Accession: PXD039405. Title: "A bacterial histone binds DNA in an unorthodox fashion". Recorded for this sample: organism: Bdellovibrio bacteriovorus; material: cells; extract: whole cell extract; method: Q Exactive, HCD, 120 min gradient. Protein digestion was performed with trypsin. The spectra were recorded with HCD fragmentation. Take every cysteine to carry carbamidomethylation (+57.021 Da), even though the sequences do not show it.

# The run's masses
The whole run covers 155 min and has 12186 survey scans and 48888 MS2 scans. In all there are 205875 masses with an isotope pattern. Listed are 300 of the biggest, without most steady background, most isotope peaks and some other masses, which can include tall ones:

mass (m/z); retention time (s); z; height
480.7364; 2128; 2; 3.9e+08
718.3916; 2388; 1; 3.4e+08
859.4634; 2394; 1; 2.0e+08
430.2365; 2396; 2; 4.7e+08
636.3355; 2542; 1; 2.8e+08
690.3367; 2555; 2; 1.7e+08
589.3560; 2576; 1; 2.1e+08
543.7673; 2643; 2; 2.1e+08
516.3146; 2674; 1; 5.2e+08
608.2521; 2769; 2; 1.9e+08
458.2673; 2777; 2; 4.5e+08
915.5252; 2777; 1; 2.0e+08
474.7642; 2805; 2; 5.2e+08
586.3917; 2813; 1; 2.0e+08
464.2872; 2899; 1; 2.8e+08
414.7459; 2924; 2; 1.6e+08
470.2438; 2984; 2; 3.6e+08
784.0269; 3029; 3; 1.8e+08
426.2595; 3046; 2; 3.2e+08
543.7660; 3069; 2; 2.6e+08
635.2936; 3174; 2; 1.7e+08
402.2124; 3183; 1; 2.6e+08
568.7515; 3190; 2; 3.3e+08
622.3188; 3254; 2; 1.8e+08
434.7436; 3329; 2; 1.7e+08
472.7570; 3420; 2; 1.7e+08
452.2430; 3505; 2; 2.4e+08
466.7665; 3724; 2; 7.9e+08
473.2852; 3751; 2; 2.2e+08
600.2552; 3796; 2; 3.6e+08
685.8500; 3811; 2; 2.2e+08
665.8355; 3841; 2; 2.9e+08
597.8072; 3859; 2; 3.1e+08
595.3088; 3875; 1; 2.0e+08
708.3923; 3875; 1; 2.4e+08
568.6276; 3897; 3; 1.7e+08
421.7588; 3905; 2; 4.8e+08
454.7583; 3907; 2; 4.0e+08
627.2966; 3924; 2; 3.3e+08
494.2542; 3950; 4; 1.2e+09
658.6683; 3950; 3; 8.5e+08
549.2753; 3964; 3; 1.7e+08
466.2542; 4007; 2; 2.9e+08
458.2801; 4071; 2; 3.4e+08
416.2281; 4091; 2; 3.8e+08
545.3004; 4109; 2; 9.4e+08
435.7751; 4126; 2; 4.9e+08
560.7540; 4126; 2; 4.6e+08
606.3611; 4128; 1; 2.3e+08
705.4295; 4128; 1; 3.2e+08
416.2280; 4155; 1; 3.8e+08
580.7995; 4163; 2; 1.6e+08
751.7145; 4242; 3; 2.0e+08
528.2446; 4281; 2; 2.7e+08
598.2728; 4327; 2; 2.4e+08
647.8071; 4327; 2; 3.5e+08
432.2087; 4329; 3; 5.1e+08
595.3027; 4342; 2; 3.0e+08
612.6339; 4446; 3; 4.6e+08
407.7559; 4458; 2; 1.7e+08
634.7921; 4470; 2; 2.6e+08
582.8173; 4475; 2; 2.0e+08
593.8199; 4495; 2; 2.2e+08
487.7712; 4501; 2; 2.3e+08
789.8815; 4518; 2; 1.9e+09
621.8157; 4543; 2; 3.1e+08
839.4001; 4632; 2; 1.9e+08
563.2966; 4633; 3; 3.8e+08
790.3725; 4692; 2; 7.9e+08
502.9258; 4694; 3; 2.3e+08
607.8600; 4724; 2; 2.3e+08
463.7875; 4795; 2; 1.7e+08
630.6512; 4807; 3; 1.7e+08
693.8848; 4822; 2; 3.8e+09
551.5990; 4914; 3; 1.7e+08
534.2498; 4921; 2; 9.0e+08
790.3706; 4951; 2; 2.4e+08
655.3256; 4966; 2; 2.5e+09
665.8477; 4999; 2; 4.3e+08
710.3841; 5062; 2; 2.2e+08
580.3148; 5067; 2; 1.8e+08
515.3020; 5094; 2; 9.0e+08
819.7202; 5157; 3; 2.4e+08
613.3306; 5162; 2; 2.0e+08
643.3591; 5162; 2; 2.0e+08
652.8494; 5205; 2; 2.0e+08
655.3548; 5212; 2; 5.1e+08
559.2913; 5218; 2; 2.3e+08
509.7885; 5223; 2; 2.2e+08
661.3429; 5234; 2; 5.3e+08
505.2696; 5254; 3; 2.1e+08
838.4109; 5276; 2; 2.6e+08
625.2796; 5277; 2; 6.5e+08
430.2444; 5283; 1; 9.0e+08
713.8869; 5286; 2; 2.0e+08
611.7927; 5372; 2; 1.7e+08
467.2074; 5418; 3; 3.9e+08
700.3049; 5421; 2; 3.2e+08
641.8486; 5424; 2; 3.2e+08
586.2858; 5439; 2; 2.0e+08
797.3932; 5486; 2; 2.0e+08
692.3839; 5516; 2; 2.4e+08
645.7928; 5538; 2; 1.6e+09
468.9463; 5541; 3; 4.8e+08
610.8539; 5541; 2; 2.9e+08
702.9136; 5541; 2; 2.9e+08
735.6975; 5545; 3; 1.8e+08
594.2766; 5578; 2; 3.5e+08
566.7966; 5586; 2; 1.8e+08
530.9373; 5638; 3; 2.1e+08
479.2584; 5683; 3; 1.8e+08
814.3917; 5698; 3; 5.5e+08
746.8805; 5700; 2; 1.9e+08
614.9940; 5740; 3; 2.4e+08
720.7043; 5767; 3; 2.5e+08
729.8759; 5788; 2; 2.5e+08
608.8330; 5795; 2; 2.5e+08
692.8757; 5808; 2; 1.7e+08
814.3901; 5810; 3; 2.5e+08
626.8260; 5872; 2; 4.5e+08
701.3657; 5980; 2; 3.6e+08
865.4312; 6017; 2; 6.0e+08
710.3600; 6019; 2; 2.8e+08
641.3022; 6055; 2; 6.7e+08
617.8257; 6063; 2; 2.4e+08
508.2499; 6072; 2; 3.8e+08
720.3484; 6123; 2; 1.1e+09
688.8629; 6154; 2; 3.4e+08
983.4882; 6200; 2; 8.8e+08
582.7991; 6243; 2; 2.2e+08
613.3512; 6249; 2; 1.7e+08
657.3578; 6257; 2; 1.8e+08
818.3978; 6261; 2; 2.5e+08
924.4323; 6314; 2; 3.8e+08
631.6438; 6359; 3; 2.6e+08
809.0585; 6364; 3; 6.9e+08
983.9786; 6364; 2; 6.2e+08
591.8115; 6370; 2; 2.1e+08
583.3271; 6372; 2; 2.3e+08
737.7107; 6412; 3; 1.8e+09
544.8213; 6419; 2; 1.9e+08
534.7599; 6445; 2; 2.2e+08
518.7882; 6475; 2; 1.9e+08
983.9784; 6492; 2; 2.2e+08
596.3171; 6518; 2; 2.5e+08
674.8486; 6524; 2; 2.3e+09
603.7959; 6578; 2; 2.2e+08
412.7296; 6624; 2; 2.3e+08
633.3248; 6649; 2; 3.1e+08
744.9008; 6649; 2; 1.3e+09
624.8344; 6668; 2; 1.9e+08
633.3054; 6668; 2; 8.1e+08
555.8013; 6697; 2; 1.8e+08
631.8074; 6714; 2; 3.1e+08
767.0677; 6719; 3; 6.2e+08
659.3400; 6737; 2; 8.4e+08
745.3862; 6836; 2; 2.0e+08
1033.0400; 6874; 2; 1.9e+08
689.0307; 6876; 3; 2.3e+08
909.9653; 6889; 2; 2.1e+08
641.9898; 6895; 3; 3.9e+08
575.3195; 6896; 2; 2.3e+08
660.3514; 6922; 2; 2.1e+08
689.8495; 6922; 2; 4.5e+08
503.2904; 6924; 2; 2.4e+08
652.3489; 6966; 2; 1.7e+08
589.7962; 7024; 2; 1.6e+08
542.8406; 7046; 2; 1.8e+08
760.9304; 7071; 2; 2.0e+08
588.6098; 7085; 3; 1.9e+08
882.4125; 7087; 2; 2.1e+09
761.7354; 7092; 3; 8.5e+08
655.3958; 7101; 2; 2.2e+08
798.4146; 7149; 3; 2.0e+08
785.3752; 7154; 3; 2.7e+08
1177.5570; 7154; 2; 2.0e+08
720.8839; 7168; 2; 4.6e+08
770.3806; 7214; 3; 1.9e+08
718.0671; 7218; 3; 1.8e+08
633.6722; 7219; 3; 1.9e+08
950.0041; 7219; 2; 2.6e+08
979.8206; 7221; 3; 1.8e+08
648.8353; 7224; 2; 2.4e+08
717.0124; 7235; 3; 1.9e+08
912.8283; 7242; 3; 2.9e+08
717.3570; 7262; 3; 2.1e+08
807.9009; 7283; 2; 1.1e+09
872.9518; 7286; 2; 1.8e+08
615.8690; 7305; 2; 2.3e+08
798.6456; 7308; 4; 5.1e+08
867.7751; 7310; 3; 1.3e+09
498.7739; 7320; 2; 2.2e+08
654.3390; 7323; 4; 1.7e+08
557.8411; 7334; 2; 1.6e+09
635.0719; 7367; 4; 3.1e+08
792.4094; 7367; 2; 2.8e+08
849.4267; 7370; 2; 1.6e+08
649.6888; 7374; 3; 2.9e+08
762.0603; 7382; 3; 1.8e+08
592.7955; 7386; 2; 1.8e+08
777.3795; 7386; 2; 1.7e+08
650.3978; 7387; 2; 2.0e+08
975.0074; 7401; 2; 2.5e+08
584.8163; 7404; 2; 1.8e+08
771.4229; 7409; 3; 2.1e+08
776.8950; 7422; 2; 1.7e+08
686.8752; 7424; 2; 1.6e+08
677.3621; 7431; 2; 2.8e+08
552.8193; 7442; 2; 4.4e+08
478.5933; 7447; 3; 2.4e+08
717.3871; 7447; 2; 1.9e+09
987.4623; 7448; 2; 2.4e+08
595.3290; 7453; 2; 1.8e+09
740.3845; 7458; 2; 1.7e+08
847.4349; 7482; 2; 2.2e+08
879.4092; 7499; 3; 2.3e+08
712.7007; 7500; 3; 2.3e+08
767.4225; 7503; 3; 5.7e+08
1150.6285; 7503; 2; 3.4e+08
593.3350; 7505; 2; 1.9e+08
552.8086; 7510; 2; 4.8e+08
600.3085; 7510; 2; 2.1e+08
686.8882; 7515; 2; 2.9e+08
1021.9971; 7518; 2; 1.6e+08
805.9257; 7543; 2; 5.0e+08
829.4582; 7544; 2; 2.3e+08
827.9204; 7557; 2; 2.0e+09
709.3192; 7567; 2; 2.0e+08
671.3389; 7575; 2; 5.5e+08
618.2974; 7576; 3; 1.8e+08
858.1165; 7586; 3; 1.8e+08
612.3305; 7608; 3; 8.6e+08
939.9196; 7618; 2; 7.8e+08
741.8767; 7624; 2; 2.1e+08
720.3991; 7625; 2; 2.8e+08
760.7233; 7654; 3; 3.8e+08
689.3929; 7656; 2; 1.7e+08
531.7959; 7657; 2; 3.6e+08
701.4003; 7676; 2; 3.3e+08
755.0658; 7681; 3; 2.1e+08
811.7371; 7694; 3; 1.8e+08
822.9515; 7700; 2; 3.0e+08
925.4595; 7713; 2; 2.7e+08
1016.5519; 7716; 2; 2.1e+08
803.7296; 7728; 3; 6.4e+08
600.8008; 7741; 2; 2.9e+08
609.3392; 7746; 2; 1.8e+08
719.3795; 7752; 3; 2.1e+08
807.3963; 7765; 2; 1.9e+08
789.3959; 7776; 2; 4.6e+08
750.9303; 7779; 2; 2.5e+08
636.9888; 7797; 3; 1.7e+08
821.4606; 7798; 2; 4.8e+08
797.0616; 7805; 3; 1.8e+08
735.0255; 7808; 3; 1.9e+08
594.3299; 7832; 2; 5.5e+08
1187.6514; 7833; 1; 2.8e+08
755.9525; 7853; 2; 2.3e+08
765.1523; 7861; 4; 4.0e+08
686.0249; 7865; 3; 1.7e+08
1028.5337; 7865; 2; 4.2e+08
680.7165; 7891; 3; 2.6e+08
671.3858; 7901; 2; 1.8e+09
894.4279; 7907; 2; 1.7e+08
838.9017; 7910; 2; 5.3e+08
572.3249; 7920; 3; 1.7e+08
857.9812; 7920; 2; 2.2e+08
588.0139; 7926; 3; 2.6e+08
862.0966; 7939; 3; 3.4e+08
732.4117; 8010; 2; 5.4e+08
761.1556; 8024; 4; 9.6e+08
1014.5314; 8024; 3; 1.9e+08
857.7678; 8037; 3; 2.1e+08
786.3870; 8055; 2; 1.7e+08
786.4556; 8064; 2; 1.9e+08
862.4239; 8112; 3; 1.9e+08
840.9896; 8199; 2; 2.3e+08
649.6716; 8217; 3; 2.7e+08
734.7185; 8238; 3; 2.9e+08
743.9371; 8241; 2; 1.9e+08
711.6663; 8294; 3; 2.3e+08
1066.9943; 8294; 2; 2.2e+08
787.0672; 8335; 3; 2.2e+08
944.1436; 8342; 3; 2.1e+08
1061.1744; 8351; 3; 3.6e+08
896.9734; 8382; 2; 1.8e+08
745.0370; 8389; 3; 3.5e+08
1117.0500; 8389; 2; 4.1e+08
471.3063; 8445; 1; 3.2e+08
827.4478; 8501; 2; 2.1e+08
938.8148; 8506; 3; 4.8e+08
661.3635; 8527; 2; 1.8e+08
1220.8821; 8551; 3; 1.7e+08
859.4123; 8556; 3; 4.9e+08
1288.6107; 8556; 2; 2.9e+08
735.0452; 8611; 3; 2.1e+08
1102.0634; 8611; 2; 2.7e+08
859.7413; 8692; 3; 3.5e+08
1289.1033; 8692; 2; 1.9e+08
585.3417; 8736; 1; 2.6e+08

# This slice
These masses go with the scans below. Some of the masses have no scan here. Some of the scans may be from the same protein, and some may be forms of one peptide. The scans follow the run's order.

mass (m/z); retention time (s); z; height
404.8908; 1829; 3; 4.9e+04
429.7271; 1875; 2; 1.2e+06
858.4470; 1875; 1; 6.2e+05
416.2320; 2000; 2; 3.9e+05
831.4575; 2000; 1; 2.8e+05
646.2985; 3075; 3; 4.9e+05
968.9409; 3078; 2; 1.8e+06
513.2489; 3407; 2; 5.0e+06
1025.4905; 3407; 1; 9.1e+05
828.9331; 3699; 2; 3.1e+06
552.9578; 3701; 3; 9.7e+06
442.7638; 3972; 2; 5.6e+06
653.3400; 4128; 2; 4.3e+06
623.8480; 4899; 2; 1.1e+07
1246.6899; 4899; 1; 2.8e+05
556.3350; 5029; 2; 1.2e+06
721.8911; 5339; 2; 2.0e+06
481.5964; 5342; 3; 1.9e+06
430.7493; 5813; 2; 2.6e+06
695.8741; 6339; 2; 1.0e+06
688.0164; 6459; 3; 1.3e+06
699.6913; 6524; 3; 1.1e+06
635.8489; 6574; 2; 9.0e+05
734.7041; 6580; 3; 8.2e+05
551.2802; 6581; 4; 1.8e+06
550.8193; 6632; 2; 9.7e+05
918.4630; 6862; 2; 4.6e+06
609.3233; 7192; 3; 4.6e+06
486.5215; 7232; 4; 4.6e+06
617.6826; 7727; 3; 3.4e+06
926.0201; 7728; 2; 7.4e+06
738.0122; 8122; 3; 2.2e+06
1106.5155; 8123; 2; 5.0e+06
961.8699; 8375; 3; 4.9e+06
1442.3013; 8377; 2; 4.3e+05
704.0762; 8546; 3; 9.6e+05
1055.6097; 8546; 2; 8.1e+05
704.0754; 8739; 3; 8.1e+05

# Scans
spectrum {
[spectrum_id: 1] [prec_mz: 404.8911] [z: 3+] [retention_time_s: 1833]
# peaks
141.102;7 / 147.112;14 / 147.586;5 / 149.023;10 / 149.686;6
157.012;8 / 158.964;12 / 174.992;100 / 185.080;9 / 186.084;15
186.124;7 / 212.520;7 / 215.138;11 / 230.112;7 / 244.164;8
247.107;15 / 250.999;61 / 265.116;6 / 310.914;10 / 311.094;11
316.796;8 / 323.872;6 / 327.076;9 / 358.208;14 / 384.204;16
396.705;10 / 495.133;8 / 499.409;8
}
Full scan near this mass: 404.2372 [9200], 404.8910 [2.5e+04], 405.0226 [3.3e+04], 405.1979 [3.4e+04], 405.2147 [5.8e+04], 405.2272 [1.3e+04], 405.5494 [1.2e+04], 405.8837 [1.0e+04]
Candidate peptides: no confident match

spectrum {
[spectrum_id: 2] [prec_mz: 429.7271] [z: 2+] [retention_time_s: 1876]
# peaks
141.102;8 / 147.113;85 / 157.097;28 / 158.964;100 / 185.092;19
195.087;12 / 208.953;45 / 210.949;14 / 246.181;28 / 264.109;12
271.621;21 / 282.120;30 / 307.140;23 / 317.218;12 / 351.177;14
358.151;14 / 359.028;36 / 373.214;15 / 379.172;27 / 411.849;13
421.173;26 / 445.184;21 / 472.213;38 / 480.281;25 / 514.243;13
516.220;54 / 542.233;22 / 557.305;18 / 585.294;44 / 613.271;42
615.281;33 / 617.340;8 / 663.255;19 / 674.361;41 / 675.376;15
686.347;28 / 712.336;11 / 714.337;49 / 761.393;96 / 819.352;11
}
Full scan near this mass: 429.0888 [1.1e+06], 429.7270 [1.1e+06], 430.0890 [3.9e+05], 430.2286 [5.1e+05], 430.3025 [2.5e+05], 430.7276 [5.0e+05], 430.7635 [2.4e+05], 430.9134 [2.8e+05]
Candidate peptides: {"PSGHYAVK": "99%"}
Ions assigned: y1 147.113 | a2 157.097 | b2 185.092 | internal GH 195.087 | y2 246.181 | internal SGH-H2O 264.109 | b5^2+ 271.621 | internal SGH 282.120 | b6^2+ 307.140 | y3 317.218 | a4 351.177 | internal GHY 358.151 | b4 379.172 | internal SGHY 445.184 | y4 480.281 | a5 514.243 | b5 542.233 | b6 613.271 | y5 617.340 | y6 674.361 | b7 712.336 | y7 761.393

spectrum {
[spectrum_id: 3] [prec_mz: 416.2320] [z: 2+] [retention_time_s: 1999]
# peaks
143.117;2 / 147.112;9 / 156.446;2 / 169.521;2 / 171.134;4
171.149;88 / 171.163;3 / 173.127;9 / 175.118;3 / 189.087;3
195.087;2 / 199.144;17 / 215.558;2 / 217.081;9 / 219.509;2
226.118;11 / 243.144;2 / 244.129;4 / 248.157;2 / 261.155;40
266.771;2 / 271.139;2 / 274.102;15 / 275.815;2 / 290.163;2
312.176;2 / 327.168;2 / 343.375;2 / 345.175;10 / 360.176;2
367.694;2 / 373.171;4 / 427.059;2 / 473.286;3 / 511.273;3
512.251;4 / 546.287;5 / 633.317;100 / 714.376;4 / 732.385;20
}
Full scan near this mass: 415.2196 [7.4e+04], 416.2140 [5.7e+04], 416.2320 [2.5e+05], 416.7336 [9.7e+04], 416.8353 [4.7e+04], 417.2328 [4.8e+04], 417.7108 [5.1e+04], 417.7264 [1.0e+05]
Candidate peptides: {"VVSEGVNK": "99%"}
Ions assigned: y1 147.112 | a2 171.149 | internal SE-CO 189.087 | b2 199.144 | internal SE 217.081 | y2-H2O 243.144 | y2-NH3 244.129 | y2 261.155 | internal GVN 271.139 | internal SEG 274.102 | internal VSEG 373.171 | y5 546.287 | y6 633.317 | y7-H2O 714.376 | y7 732.385

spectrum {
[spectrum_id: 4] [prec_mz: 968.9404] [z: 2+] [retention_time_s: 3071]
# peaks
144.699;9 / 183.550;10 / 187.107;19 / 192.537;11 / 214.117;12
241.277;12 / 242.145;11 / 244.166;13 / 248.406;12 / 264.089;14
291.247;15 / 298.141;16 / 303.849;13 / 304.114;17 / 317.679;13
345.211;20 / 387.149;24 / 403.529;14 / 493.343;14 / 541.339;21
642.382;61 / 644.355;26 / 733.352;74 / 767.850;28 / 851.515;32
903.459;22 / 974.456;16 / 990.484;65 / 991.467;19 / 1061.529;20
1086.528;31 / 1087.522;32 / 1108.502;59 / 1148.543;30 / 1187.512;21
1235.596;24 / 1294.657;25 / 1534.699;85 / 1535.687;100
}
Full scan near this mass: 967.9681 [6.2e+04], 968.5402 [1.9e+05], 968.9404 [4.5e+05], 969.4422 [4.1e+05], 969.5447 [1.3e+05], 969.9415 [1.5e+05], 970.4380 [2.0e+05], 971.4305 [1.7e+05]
Candidate peptides: {"VSESPSDSSASGLGQSNAEK": "90%"}
Ions assigned: b2 187.107 | b3-H2O 298.141 | internal SES 304.114 | internal SPSD 387.149 | y7 733.352 | y16^2+ 767.850 | y9 903.459 | y10 990.484 | y11 1061.529 | y12 1148.543 | y13 1235.596 | y16 1534.699

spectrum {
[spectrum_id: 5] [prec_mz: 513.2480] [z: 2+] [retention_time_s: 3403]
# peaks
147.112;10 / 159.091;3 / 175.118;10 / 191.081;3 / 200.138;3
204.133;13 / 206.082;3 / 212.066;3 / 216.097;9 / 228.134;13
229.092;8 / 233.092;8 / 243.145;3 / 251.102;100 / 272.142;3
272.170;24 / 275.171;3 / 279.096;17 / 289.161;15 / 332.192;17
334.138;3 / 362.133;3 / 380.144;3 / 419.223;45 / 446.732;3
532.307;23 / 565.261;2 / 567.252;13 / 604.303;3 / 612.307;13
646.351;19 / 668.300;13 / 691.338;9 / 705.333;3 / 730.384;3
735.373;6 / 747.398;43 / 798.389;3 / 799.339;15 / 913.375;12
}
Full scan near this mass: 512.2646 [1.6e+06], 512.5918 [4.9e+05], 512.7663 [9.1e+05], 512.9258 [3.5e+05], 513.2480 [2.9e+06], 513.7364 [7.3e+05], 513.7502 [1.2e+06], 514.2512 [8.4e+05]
Candidate peptides: {"DYTNISGAGK": "99%"}
Ions assigned: y1 147.112 | y2 204.133 | internal TN 216.097 | a2 251.102 | y3 275.171 | b2 279.096 | y4 332.192 | b3-H2O 362.133 | b3 380.144 | y5 419.223 | y9-H2O^2+ 446.732 | y6 532.307 | y7 646.351 | y8 747.398
Probably co-isolated: INMTYDNR, charge 2, m/z 513.74; its peaks: y1 175.118 | b2 228.134 | y2 289.161 | y4 567.252 | y5 668.300 | y6 799.339 | y7 913.375

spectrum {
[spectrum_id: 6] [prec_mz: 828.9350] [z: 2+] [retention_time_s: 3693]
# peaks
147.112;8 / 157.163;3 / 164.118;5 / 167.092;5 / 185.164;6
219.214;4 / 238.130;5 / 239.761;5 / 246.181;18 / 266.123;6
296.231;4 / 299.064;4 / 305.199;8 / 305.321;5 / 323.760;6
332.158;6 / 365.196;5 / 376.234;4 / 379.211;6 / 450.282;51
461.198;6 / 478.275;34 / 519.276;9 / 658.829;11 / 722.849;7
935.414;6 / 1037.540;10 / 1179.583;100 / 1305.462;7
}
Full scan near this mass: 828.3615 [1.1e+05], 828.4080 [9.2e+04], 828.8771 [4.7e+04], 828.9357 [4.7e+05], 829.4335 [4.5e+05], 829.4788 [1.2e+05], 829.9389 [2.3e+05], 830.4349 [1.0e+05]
Candidate peptides: {"VLAGHPAYEVTSGEVK": "90%"}
Ions assigned: y1 147.112 | a2 185.164 | y2 246.181 | internal AGH 266.123 | internal PAY 332.158 | internal LAGH 379.211 | a5 450.282 | internal PAYE 461.198 | b5 478.275 | y5 519.276 | y12^2+ 658.829 | y14^2+ 722.849 | b10 1037.540 | y11 1179.583

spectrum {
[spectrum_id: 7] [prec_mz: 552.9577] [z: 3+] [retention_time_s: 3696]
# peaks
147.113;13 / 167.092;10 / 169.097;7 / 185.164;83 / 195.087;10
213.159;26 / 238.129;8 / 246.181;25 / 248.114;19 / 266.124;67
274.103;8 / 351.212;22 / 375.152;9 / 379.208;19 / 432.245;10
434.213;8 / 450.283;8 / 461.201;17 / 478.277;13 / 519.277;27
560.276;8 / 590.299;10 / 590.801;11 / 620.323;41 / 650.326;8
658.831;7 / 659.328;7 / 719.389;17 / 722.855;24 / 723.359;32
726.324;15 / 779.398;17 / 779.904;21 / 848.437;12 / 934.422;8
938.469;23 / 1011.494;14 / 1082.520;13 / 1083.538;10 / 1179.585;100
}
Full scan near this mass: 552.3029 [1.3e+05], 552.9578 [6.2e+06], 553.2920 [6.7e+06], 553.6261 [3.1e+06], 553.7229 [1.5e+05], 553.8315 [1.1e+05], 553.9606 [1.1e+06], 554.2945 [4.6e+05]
Same neutral mass as scan 6, in a different charge state and at about the same time. Shared peaks include scan 6's b5, y1, y2, y5, y11, y12^2+ and y14^2+.
Candidate peptides: {"VLAGHPAYEVTSGEVK": "99%"}
Ions assigned: y1 147.113 | internal GH-CO 167.092 | internal PA 169.097 | a2 185.164 | internal GH 195.087 | b2 213.159 | y2 246.181 | internal AGH 266.124 | internal SGE 274.103 | internal TSGE 375.152 | internal LAGH 379.208 | y4 432.245 | a5 450.283 | internal PAYE 461.201 | b5 478.277 | y5 519.277 | y11^2+ 590.299 | y11^2+ isotope 590.801 | y6 620.323 | y12^2+ 658.831 | y12^2+ isotope 659.328 | y7 719.389 | y14^2+ 722.855 | y14^2+ isotope 723.359 | y15^2+ 779.398 | y15^2+ isotope 779.904 | y8 848.437 | b9 938.469 | y9 1011.494 | y10 1082.520 | y11 1179.585

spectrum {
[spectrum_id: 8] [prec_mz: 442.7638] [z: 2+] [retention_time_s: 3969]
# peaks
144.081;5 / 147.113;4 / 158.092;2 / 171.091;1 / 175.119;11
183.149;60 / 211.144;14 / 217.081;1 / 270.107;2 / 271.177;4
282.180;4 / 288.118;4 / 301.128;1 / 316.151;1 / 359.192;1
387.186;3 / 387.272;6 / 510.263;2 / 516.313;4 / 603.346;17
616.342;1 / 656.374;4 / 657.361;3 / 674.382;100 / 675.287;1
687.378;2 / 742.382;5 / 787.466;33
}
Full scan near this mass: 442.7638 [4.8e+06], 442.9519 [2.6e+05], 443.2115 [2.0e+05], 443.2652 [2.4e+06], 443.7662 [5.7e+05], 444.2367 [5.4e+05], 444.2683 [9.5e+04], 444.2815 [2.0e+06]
Candidate peptides: {"PIASEVLR": "90%"}
Ions assigned: y1-NH3 158.092 | y1 175.119 | a2 183.149 | b2 211.144 | internal SE 217.081 | internal ASE-H2O 270.107 | y2-NH3 271.177 | b3 282.180 | internal ASE 288.118 | internal SEV 316.151 | internal ASEV 387.186 | y3 387.272 | y4 516.313 | y5 603.346 | y6-H2O 656.374 | y6-NH3 657.361 | y6 674.382 | y7 787.466

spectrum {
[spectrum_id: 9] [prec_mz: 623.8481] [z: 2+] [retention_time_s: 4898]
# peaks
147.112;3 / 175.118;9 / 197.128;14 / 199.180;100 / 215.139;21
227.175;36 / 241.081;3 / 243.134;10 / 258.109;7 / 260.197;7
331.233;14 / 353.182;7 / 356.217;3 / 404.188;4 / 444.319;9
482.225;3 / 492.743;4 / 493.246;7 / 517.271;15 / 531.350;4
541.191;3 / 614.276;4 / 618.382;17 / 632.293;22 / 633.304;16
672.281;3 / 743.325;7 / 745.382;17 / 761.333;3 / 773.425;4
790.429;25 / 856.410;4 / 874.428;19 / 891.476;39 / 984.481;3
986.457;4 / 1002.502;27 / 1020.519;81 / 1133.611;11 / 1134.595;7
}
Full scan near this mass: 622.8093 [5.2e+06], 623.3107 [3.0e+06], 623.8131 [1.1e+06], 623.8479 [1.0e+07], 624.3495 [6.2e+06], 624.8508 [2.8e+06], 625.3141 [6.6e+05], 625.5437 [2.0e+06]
Candidate peptides: {"IIETGDSSLALK": "99%"}
Ions assigned: y1 147.112 | a2 199.180 | b2 227.175 | y2 260.197 | y3 331.233 | b3 356.217 | y4 444.319 | y5 531.350 | y6 618.382 | y8 790.429 | y9 891.476 | y10-H2O 1002.502 | y10 1020.519 | y11 1133.611
Probably co-isolated: EIQEIDLNDR, charge 2, m/z 622.81; its peaks: y1 175.118 | b2 243.134 | y3 404.188 | y4 517.271 | y6 745.382 | y7 874.428

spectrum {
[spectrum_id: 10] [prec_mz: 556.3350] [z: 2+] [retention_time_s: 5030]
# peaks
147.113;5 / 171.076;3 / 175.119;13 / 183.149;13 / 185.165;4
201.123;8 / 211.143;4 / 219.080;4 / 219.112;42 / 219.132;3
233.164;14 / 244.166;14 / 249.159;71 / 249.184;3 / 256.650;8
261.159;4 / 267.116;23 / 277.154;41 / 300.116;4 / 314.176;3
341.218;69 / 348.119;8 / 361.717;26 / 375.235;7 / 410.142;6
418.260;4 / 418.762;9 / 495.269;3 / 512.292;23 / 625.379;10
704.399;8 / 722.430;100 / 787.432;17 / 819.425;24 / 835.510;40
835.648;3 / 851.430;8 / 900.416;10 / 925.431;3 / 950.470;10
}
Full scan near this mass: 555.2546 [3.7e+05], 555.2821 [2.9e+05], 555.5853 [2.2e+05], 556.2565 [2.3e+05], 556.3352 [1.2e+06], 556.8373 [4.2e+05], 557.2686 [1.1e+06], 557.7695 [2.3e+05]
Candidate peptides: {"YILPIHSIR": "99%"}
Ions assigned: y1 175.119 | internal LP-CO 183.149 | internal SI 201.123 | internal LP 211.143 | a2 249.159 | y4^2+ 256.650 | b2 277.154 | y6^2+ 361.717 | y3 375.235 | y7^2+ 418.260 | y4-NH3 495.269 | y4 512.292 | y5 625.379 | y6 722.430 | y7 835.510
Probably co-isolated: YMDYSLPPK, charge 2, m/z 557.27; its peaks: y1 147.113 | y2 244.166 | y3 341.218 | y6 704.399 | y7 819.425 | y8 950.470

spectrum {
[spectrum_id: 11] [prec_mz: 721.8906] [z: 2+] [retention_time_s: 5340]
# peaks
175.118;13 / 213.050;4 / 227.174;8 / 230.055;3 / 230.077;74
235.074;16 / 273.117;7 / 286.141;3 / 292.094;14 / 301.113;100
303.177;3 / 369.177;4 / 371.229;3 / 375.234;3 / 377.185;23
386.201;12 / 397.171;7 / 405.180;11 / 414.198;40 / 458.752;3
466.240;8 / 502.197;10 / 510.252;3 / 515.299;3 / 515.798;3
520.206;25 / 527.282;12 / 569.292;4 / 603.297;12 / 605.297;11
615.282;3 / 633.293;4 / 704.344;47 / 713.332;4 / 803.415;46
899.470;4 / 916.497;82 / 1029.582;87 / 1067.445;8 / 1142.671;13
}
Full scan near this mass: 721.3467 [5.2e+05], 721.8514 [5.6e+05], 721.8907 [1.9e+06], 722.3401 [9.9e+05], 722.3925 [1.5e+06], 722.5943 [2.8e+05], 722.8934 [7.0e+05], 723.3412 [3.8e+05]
Candidate peptides: {"DNAIILVTHYQR": "99%"}
Ions assigned: y1 175.118 | b2-NH3 213.050 | internal II 227.174 | b2 230.077 | a3 273.117 | b3 301.113 | y2 303.177 | a4 386.201 | b4-NH3 397.171 | b4 414.198 | y7^2+ 458.752 | y3 466.240 | b5-NH3 510.252 | y8^2+ 515.299 | y8^2+ isotope 515.798 | b5 527.282 | y4 603.297 | y5 704.344 | y6 803.415 | y7-NH3 899.470 | y7 916.497 | y8 1029.582 | y9 1142.671

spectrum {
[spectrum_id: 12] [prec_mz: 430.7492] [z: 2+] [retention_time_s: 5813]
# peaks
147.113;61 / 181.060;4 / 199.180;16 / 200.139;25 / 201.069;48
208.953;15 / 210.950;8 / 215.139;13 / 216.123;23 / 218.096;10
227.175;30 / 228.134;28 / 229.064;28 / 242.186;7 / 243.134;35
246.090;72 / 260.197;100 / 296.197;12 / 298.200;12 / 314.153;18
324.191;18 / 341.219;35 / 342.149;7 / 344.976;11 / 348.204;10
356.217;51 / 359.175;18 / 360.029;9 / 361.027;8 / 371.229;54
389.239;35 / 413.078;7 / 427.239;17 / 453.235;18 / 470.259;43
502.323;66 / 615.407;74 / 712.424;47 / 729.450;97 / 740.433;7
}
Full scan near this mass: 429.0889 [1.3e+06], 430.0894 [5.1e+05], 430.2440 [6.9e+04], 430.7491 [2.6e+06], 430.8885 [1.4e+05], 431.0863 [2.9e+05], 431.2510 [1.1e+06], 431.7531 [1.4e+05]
Candidate peptides: {"MNLLEIK": "99%"}
Ions assigned: y1 147.113 | internal LL-CO 199.180 | internal NL-CO 200.139 | internal LE-CO 215.139 | a2 218.096 | internal LL 227.175 | internal NL 228.134 | b2-NH3 229.064 | y2-H2O 242.186 | internal LE 243.134 | b2 246.090 | y2 260.197 | internal NLL 341.219 | b3-NH3 342.149 | internal LLE 356.217 | b3 359.175 | y3-H2O 371.229 | y3 389.239 | internal NLLE 470.259 | y4 502.323 | y5 615.407 | y6-NH3 712.424 | y6 729.450

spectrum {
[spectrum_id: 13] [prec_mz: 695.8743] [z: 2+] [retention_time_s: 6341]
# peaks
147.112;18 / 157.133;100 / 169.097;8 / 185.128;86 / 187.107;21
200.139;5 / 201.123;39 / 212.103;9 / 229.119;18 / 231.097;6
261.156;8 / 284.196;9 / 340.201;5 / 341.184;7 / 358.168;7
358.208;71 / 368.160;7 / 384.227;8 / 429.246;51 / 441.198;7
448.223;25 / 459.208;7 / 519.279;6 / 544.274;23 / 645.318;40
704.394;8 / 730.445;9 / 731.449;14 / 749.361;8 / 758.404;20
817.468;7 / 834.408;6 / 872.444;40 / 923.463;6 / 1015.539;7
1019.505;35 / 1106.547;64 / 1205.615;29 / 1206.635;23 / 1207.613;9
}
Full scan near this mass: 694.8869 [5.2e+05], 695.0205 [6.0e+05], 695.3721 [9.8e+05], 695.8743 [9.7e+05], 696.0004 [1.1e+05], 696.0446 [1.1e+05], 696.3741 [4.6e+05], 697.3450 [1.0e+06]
Candidate peptides: {"AIVSFNLTDAPNK via the M+1 peak": "99%"}
Ions assigned: y1 147.112 | a2 157.133 | internal AP 169.097 | b2 185.128 | internal VS 187.107 | internal PN 212.103 | y2 261.156 | b3 284.196 | y3-H2O 340.201 | y3-NH3 341.184 | y3 358.208 | y4 429.246 | y5 544.274 | y6 645.318 | y7 758.404 | y8 872.444 | y10 1106.547 | y11 1205.615

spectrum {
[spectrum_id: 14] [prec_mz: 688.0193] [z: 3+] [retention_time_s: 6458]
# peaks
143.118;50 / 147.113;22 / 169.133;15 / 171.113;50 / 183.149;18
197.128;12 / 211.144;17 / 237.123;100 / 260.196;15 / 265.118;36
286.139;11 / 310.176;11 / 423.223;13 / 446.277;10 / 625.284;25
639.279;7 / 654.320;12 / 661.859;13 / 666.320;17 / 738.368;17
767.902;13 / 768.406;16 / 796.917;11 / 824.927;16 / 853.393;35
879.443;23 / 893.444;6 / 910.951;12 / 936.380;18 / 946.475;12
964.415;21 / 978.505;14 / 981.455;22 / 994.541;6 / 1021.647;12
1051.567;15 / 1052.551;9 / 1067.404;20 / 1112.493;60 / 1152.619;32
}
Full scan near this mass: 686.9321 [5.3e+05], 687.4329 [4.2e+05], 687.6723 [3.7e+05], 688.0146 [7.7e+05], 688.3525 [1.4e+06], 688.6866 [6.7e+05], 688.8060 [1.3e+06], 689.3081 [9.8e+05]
Candidate peptides: unknown
Some peaks fit a peptide that may have been co-isolated: TYMQDLSDFEK, charge 2, m/z 688.81; its peaks: y1 147.113 | b2 265.118 | y3 423.223 | y5 625.284 | y6 738.368 | y7 853.393 | y8 981.455 | y9 1112.493

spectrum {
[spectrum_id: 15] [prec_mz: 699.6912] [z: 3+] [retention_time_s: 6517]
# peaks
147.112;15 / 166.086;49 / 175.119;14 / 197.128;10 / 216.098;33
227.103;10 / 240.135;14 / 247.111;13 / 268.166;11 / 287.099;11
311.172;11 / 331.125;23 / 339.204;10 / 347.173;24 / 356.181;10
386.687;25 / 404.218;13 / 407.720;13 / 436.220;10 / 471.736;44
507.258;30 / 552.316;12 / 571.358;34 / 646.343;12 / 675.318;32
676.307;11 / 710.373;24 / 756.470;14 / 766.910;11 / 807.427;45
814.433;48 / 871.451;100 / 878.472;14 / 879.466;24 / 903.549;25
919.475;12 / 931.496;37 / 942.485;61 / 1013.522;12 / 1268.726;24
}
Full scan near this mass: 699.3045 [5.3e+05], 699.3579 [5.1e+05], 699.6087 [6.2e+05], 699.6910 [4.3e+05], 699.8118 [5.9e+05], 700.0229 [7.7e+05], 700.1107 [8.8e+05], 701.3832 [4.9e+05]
Candidate peptides: no reliable match

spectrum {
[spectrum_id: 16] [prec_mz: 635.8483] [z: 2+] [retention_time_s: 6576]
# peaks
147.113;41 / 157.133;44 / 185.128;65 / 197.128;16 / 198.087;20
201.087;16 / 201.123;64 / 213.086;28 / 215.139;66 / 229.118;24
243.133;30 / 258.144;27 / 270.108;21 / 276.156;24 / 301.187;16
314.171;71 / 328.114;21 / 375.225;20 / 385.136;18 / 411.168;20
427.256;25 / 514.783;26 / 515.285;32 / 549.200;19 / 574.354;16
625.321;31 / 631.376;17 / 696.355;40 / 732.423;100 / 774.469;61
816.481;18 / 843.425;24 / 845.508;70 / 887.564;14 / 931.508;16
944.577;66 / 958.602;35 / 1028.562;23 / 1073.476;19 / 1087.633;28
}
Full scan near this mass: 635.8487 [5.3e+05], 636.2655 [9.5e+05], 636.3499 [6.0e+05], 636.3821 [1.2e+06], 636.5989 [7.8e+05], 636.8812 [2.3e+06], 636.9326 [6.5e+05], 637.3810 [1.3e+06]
Candidate peptides: {"EIPDSINIEIK": "80%", "EIPDSINIIEK": "10%"}
Ions assigned, assuming the first: y1 147.113 | a2 215.139 | b2 243.133 | y9^2+ 514.783 | y9^2+ isotope 515.285 | y7 816.481 | y8 931.508 | y9 1028.562

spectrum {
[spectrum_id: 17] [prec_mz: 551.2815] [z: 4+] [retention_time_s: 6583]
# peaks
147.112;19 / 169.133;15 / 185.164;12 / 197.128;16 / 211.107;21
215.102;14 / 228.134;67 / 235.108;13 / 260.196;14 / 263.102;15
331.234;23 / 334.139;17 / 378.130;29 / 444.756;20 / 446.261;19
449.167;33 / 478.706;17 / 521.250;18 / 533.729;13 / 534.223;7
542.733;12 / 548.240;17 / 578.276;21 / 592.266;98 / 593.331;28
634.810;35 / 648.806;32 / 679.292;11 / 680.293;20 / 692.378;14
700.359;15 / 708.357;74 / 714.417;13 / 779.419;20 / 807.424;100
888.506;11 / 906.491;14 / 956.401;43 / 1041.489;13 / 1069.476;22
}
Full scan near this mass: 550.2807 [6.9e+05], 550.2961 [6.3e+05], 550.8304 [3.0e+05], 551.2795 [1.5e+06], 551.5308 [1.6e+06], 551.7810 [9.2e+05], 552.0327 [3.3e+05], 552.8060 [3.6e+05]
Candidate peptides: {"VQFEAGHHYNIVVDFDALK": "99%"}
Ions assigned: y1 147.112 | b2-NH3 211.107 | internal VD 215.102 | b2 228.134 | internal DF-CO 235.108 | y2 260.196 | internal DF 263.102 | y3 331.234 | internal FDA 334.139 | internal DFD 378.130 | y4 446.261 | internal DFDA 449.167 | b10^2+ 592.266 | y5 593.331 | b11^2+ 648.806 | y6 708.357 | y7 807.424 | y8 906.491 | a9 1041.489 | b9 1069.476

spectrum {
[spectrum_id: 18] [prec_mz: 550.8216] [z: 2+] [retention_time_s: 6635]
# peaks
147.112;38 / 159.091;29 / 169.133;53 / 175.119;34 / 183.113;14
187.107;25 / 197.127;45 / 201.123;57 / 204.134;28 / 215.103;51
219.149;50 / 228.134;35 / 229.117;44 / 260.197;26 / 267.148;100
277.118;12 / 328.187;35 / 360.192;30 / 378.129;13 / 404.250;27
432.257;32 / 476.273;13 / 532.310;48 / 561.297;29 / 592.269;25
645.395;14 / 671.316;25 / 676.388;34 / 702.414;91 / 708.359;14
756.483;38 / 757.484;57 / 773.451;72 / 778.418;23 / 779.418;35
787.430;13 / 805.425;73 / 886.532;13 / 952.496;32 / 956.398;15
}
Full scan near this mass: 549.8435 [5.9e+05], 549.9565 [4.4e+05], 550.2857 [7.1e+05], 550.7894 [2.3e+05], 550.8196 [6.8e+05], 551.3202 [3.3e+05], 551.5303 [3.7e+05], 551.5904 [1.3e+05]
Candidate peptides: {"VDLAGLGASLGK": "99%"}
Ions assigned: y1 147.112 | a2 187.107 | y2 204.134 | b2 215.103 | internal GLG 228.134 | b3 328.187 | y4 404.250 | y6 532.310 | y7 645.395 | y8 702.414 | y9 773.451 | y10 886.532

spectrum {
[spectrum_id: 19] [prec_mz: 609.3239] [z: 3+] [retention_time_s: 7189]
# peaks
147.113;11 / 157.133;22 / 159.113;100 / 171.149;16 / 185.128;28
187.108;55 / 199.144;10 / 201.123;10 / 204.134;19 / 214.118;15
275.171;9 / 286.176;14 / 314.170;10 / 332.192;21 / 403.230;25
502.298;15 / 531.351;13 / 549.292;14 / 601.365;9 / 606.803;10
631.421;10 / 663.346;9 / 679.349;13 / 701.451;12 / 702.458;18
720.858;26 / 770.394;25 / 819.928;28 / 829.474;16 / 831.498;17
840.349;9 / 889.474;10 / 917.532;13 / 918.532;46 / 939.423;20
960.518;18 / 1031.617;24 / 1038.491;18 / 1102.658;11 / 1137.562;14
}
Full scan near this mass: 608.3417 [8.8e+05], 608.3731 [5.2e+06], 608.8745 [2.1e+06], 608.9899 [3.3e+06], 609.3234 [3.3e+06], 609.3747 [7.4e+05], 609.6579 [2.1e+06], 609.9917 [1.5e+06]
Candidate peptides: {"SVVVDIDHMEVVVAGAGK via the M+1 peak": "99%"}
Ions assigned: y1 147.113 | a2 159.113 | internal VV-CO 171.149 | b2 187.108 | internal VV 199.144 | y2 204.134 | y3 275.171 | b3 286.176 | internal VVD 314.170 | y4 332.192 | y5 403.230 | y6 502.298 | y11^2+ 549.292 | y7 601.365 | y12^2+ 606.803 | y13^2+ 663.346 | y14^2+ 720.858 | y15^2+ 770.394 | y16^2+ 819.928 | y9 829.474 | y10 960.518

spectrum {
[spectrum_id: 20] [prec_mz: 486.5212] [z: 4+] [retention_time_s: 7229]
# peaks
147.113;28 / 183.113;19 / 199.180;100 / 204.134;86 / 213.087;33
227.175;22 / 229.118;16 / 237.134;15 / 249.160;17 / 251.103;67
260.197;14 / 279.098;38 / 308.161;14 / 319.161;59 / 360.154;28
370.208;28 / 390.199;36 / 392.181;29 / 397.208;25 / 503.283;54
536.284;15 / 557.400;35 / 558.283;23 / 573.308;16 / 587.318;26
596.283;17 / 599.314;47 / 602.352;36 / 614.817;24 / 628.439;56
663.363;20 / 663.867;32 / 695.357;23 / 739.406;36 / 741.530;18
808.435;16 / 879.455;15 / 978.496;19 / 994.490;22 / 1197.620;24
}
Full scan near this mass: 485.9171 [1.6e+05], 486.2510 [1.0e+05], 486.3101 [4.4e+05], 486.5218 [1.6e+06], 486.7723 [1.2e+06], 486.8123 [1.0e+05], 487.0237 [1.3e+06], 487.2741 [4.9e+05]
Candidate peptides: {"LLDYIKPDFVHVLAN(+0.98)GK": "99%"}
Ions assigned: y1 147.113 | a2 199.180 | y2 204.134 | internal PD 213.087 | b2 227.175 | internal LD 229.118 | internal VH 237.134 | internal DY-CO 251.103 | internal DY 279.098 | y3 319.161 | internal PDF 360.154 | y7^2+ 370.208 | y4 390.199 | internal LDY 392.181 | y5 503.283 | internal PDFVH 596.283 | y11^2+ 599.314 | y6 602.352 | y12^2+ 663.363 | y12^2+ isotope 663.867 | y7 739.406 | y11 1197.620

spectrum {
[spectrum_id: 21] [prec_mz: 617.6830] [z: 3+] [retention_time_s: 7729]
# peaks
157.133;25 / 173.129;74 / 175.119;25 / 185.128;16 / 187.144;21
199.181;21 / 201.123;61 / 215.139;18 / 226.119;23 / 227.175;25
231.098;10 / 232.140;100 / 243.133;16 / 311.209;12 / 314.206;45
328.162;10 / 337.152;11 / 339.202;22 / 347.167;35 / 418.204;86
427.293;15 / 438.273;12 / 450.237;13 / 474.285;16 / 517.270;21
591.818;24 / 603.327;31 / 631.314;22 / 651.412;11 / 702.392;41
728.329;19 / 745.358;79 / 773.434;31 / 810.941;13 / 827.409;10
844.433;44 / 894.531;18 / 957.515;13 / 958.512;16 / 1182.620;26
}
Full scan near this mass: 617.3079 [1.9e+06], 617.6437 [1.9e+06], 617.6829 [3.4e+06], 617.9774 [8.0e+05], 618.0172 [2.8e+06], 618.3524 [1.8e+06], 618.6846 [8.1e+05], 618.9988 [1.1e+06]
Candidate peptides: {"TVLILEPGALVNNVAN(+0.98)GR": "99%"}
Ions assigned: internal AL-CO 157.133 | a2 173.129 | y1 175.119 | internal AL 185.128 | internal LI-CO 199.181 | b2 201.123 | internal LE-CO 215.139 | internal PGA 226.119 | internal LI 227.175 | y2 232.140 | internal LE 243.133 | b3 314.206 | internal VNN 328.162 | internal PGAL 339.202 | y3 347.167 | y4 418.204 | b4 427.293 | internal PGALV 438.273 | y5 517.270 | y12^2+ 591.818 | y6 631.314 | b6-H2O 651.412 | y7-NH3 728.329 | y7 745.358 | y8-NH3 827.409 | y8 844.433 | b9 894.531 | y9 957.515 | y12 1182.620

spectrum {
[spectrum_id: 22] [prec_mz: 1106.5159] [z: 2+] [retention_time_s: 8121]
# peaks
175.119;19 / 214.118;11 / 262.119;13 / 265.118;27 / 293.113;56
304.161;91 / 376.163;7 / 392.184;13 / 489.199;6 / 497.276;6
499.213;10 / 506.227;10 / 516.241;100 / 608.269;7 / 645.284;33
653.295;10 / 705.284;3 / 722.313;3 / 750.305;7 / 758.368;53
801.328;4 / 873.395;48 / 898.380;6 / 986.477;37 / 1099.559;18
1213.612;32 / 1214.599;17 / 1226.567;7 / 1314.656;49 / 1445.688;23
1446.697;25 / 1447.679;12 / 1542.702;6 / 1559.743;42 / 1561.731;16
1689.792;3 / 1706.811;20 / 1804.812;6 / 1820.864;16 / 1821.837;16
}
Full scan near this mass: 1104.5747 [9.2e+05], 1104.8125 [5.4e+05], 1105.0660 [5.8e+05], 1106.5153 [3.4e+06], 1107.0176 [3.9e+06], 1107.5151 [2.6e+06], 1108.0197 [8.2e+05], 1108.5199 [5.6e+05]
Candidate peptides: {"YEVNFNMTNLLDLEPDER": "99%"}
Ions assigned: y1 175.119 | internal VN 214.118 | internal NF 262.119 | a2 265.118 | b2 293.113 | y2 304.161 | internal NFN 376.163 | b3 392.184 | b4-NH3 489.199 | y4-NH3 499.213 | b4 506.227 | y4 516.241 | y5 645.284 | b5 653.295 | b6-NH3 750.305 | y6 758.368 | y7 873.395 | b7 898.380 | y8 986.477 | y9 1099.559 | y10 1213.612 | b10 1226.567 | y11 1314.656 | y12 1445.688 | y12 isotope 1446.697 | y13-NH3 1542.702 | y13 1559.743 | y14-NH3 1689.792 | y14 1706.811 | y15 1820.864

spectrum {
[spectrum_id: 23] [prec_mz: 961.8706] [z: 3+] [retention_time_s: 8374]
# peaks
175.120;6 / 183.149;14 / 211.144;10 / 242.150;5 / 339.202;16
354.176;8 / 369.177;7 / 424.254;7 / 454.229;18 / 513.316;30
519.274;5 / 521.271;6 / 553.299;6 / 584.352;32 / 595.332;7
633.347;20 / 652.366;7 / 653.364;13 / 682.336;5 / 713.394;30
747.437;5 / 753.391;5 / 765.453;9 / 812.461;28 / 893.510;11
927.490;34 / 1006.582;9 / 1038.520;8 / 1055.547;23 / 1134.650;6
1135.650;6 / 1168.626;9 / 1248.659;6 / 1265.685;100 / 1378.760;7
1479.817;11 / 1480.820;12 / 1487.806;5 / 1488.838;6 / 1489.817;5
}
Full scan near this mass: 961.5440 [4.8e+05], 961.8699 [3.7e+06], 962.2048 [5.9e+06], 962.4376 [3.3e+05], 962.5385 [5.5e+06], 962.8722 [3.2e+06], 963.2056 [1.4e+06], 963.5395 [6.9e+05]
Candidate peptides: {"GLGPVDLLQLQNGVTLPLQDVEAPAGIR": "99%"}
Ions assigned: y1 175.120 | internal LP-CO 183.149 | internal LP 211.144 | internal LQ 242.150 | internal PLQ 339.202 | internal GPVD 369.177 | b5 424.254 | internal PLQD 454.229 | y5 513.316 | y10-H2O^2+ 519.274 | b6-H2O 521.271 | internal PLQDV 553.299 | y6 584.352 | y12^2+ 633.347 | b7 652.366 | internal PLQDVE 682.336 | y7 713.394 | b8-H2O 747.437 | b8 765.453 | y8 812.461 | b9 893.510 | y9 927.490 | y10-NH3 1038.520 | y10 1055.547 | b11 1134.650 | b11 isotope 1135.650 | y11 1168.626 | y12-NH3 1248.659 | y12 1265.685 | y13 1378.760 | y14 1479.817 | y14 isotope 1480.820

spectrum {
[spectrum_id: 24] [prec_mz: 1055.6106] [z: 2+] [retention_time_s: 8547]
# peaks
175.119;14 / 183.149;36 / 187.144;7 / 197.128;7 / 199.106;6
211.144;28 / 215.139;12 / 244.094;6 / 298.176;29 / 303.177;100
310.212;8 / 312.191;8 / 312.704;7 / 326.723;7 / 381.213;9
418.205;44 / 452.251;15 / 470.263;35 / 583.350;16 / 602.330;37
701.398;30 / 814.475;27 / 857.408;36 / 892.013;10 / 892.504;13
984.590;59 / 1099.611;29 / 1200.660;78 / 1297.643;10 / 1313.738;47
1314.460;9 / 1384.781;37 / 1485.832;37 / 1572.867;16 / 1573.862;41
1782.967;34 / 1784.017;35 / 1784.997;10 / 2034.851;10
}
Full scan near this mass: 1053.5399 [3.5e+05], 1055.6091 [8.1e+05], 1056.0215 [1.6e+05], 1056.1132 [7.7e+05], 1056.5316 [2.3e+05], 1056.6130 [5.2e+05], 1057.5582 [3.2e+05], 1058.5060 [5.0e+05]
Candidate peptides: {"LTIPLSTAITDGIIVALDGAR": "99%"}
Ions assigned: y1 175.119 | internal IP-CO 183.149 | a2 187.144 | b2-H2O 197.128 | internal IP 211.144 | b2 215.139 | internal DGA 244.094 | internal PLS 298.176 | y3 303.177 | b3-H2O 310.212 | internal TIP 312.191 | y4 418.205 | internal PLSTA 470.263 | y6 602.330 | y7 701.398 | y8 814.475 | y18^2+ 892.013 | y10 984.590 | y11 1099.611 | y12 1200.660 | y13 1313.738 | y14 1384.781 | y15 1485.832 | y16 1572.867 | y18 1782.967

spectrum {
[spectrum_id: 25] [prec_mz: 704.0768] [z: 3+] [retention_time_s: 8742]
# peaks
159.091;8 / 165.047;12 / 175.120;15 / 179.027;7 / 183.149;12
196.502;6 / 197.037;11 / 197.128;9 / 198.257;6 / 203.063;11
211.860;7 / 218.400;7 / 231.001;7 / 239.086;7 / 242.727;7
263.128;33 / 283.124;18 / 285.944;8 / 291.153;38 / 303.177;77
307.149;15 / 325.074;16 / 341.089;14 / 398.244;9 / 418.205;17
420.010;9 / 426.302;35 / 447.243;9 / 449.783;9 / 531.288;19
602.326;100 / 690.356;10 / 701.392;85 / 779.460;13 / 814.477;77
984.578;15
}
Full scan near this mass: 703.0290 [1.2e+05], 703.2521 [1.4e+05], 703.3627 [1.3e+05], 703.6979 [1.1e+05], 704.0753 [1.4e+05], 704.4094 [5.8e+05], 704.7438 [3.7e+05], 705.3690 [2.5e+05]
Same neutral mass as scan 24, at another charge, but 3 min later. Recurring here: scan 24's y1, y3, y4, y6, y7, y8 and y10.
Candidate peptides: {"LTIPLSTAITDGIIVALDGAR": "90%"}
Ions assigned: y1 175.120 | b2-H2O 197.128 | y3 303.177 | y4 418.205 | y5 531.288 | y6 602.326 | y7 701.392 | b8-H2O 779.460 | y8 814.477 | y10 984.578

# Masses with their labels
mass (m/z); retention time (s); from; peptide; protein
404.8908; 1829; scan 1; unassigned; -
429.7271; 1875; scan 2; PSGHYAVK; DUF4382 domain-containing protein (Q6MJ70)
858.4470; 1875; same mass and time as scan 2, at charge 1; PSGHYAVK; DUF4382 domain-containing protein (Q6MJ70)
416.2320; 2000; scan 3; VVSEGVNK; sufC
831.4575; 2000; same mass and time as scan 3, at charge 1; VVSEGVNK; sufC
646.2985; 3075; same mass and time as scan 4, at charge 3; VSESPSDSSASGLGQSNAEK; DUF4382 domain-containing protein (Q6MJ70)
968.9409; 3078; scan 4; VSESPSDSSASGLGQSNAEK; DUF4382 domain-containing protein (Q6MJ70)
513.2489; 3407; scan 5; DYTNISGAGK; cheA
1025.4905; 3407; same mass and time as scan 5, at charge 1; DYTNISGAGK; cheA
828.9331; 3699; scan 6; VLAGHPAYEVTSGEVK; sufC
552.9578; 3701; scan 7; VLAGHPAYEVTSGEVK; sufC
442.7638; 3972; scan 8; PIASEVLR; -
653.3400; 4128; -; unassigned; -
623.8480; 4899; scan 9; IIETGDSSLALK; sufC
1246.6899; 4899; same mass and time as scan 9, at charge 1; IIETGDSSLALK; sufC
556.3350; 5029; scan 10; YILPIHSIR; cheA
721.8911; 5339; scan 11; DNAIILVTHYQR; sufC
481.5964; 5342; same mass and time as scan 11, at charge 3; DNAIILVTHYQR; sufC
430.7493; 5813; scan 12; MNLLEIK; sufC
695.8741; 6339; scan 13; AIVSFNLTDAPNK via the M+1 peak; DUF4382 domain-containing protein (Q6MJ70)
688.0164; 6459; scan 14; unassigned; -
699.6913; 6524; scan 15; unassigned; -
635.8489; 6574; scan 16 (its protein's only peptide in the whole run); EIPDSINIEIK (uncertain); GP-PDE domain-containing protein (Q6ML24), if the peptide is right (rests on one peptide)
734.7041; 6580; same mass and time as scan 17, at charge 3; VQFEAGHHYNIVVDFDALK; DUF4382 domain-containing protein (Q6MJ70)
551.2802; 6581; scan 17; VQFEAGHHYNIVVDFDALK; DUF4382 domain-containing protein (Q6MJ70)
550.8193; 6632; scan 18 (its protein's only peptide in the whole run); VDLAGLGASLGK; Uncharacterized protein (Q6MLT4) (rests on one peptide)
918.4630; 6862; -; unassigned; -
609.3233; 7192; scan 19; SVVVDIDHMEVVVAGAGK via the M+1 peak; DUF4382 domain-containing protein (Q6MJ70)
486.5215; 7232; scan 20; LLDYIKPDFVHVLAN(+0.98)GK; sufC
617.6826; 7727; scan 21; TVLILEPGALVNNVAN(+0.98)GR; cheA
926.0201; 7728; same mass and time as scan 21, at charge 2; TVLILEPGALVNNVAN(+0.98)GR; cheA
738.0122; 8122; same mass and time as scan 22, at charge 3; YEVNFNMTNLLDLEPDER; sufC
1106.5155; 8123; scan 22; YEVNFNMTNLLDLEPDER; sufC
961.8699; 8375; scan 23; GLGPVDLLQLQNGVTLPLQDVEAPAGIR; DUF4382 domain-containing protein (Q6MJ70)
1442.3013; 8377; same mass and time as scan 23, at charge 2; GLGPVDLLQLQNGVTLPLQDVEAPAGIR; DUF4382 domain-containing protein (Q6MJ70)
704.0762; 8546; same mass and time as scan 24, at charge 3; LTIPLSTAITDGIIVALDGAR; cheA
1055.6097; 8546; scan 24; LTIPLSTAITDGIIVALDGAR; cheA
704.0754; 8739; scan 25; LTIPLSTAITDGIIVALDGAR; cheA

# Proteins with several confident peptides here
- Scans 2, 4, 13, 17, 19 and 23: 6 peptides of DUF4382 domain-containing protein (Bd2913, Q6MJ70). These scans cover residues 40-72, 76-93, 102-129, 139-146 and 172-190 of its 327 residues.
- Scans 3, 6, 7, 9, 11, 12, 20 and 22: 7 peptides of Iron-regulated ABC transporter ATPase subunit SufC (sufC, Q6MRA5). These scans cover residues 1-7, 48-81, 189-196 and 201-241 of its 252 residues.
- Scans 5, 10, 21, 24 and 25: 4 peptides of histidine kinase (cheA, Q6MHS1). These scans cover residues 506-535, 544-553 and 650-667 of its 671 residues.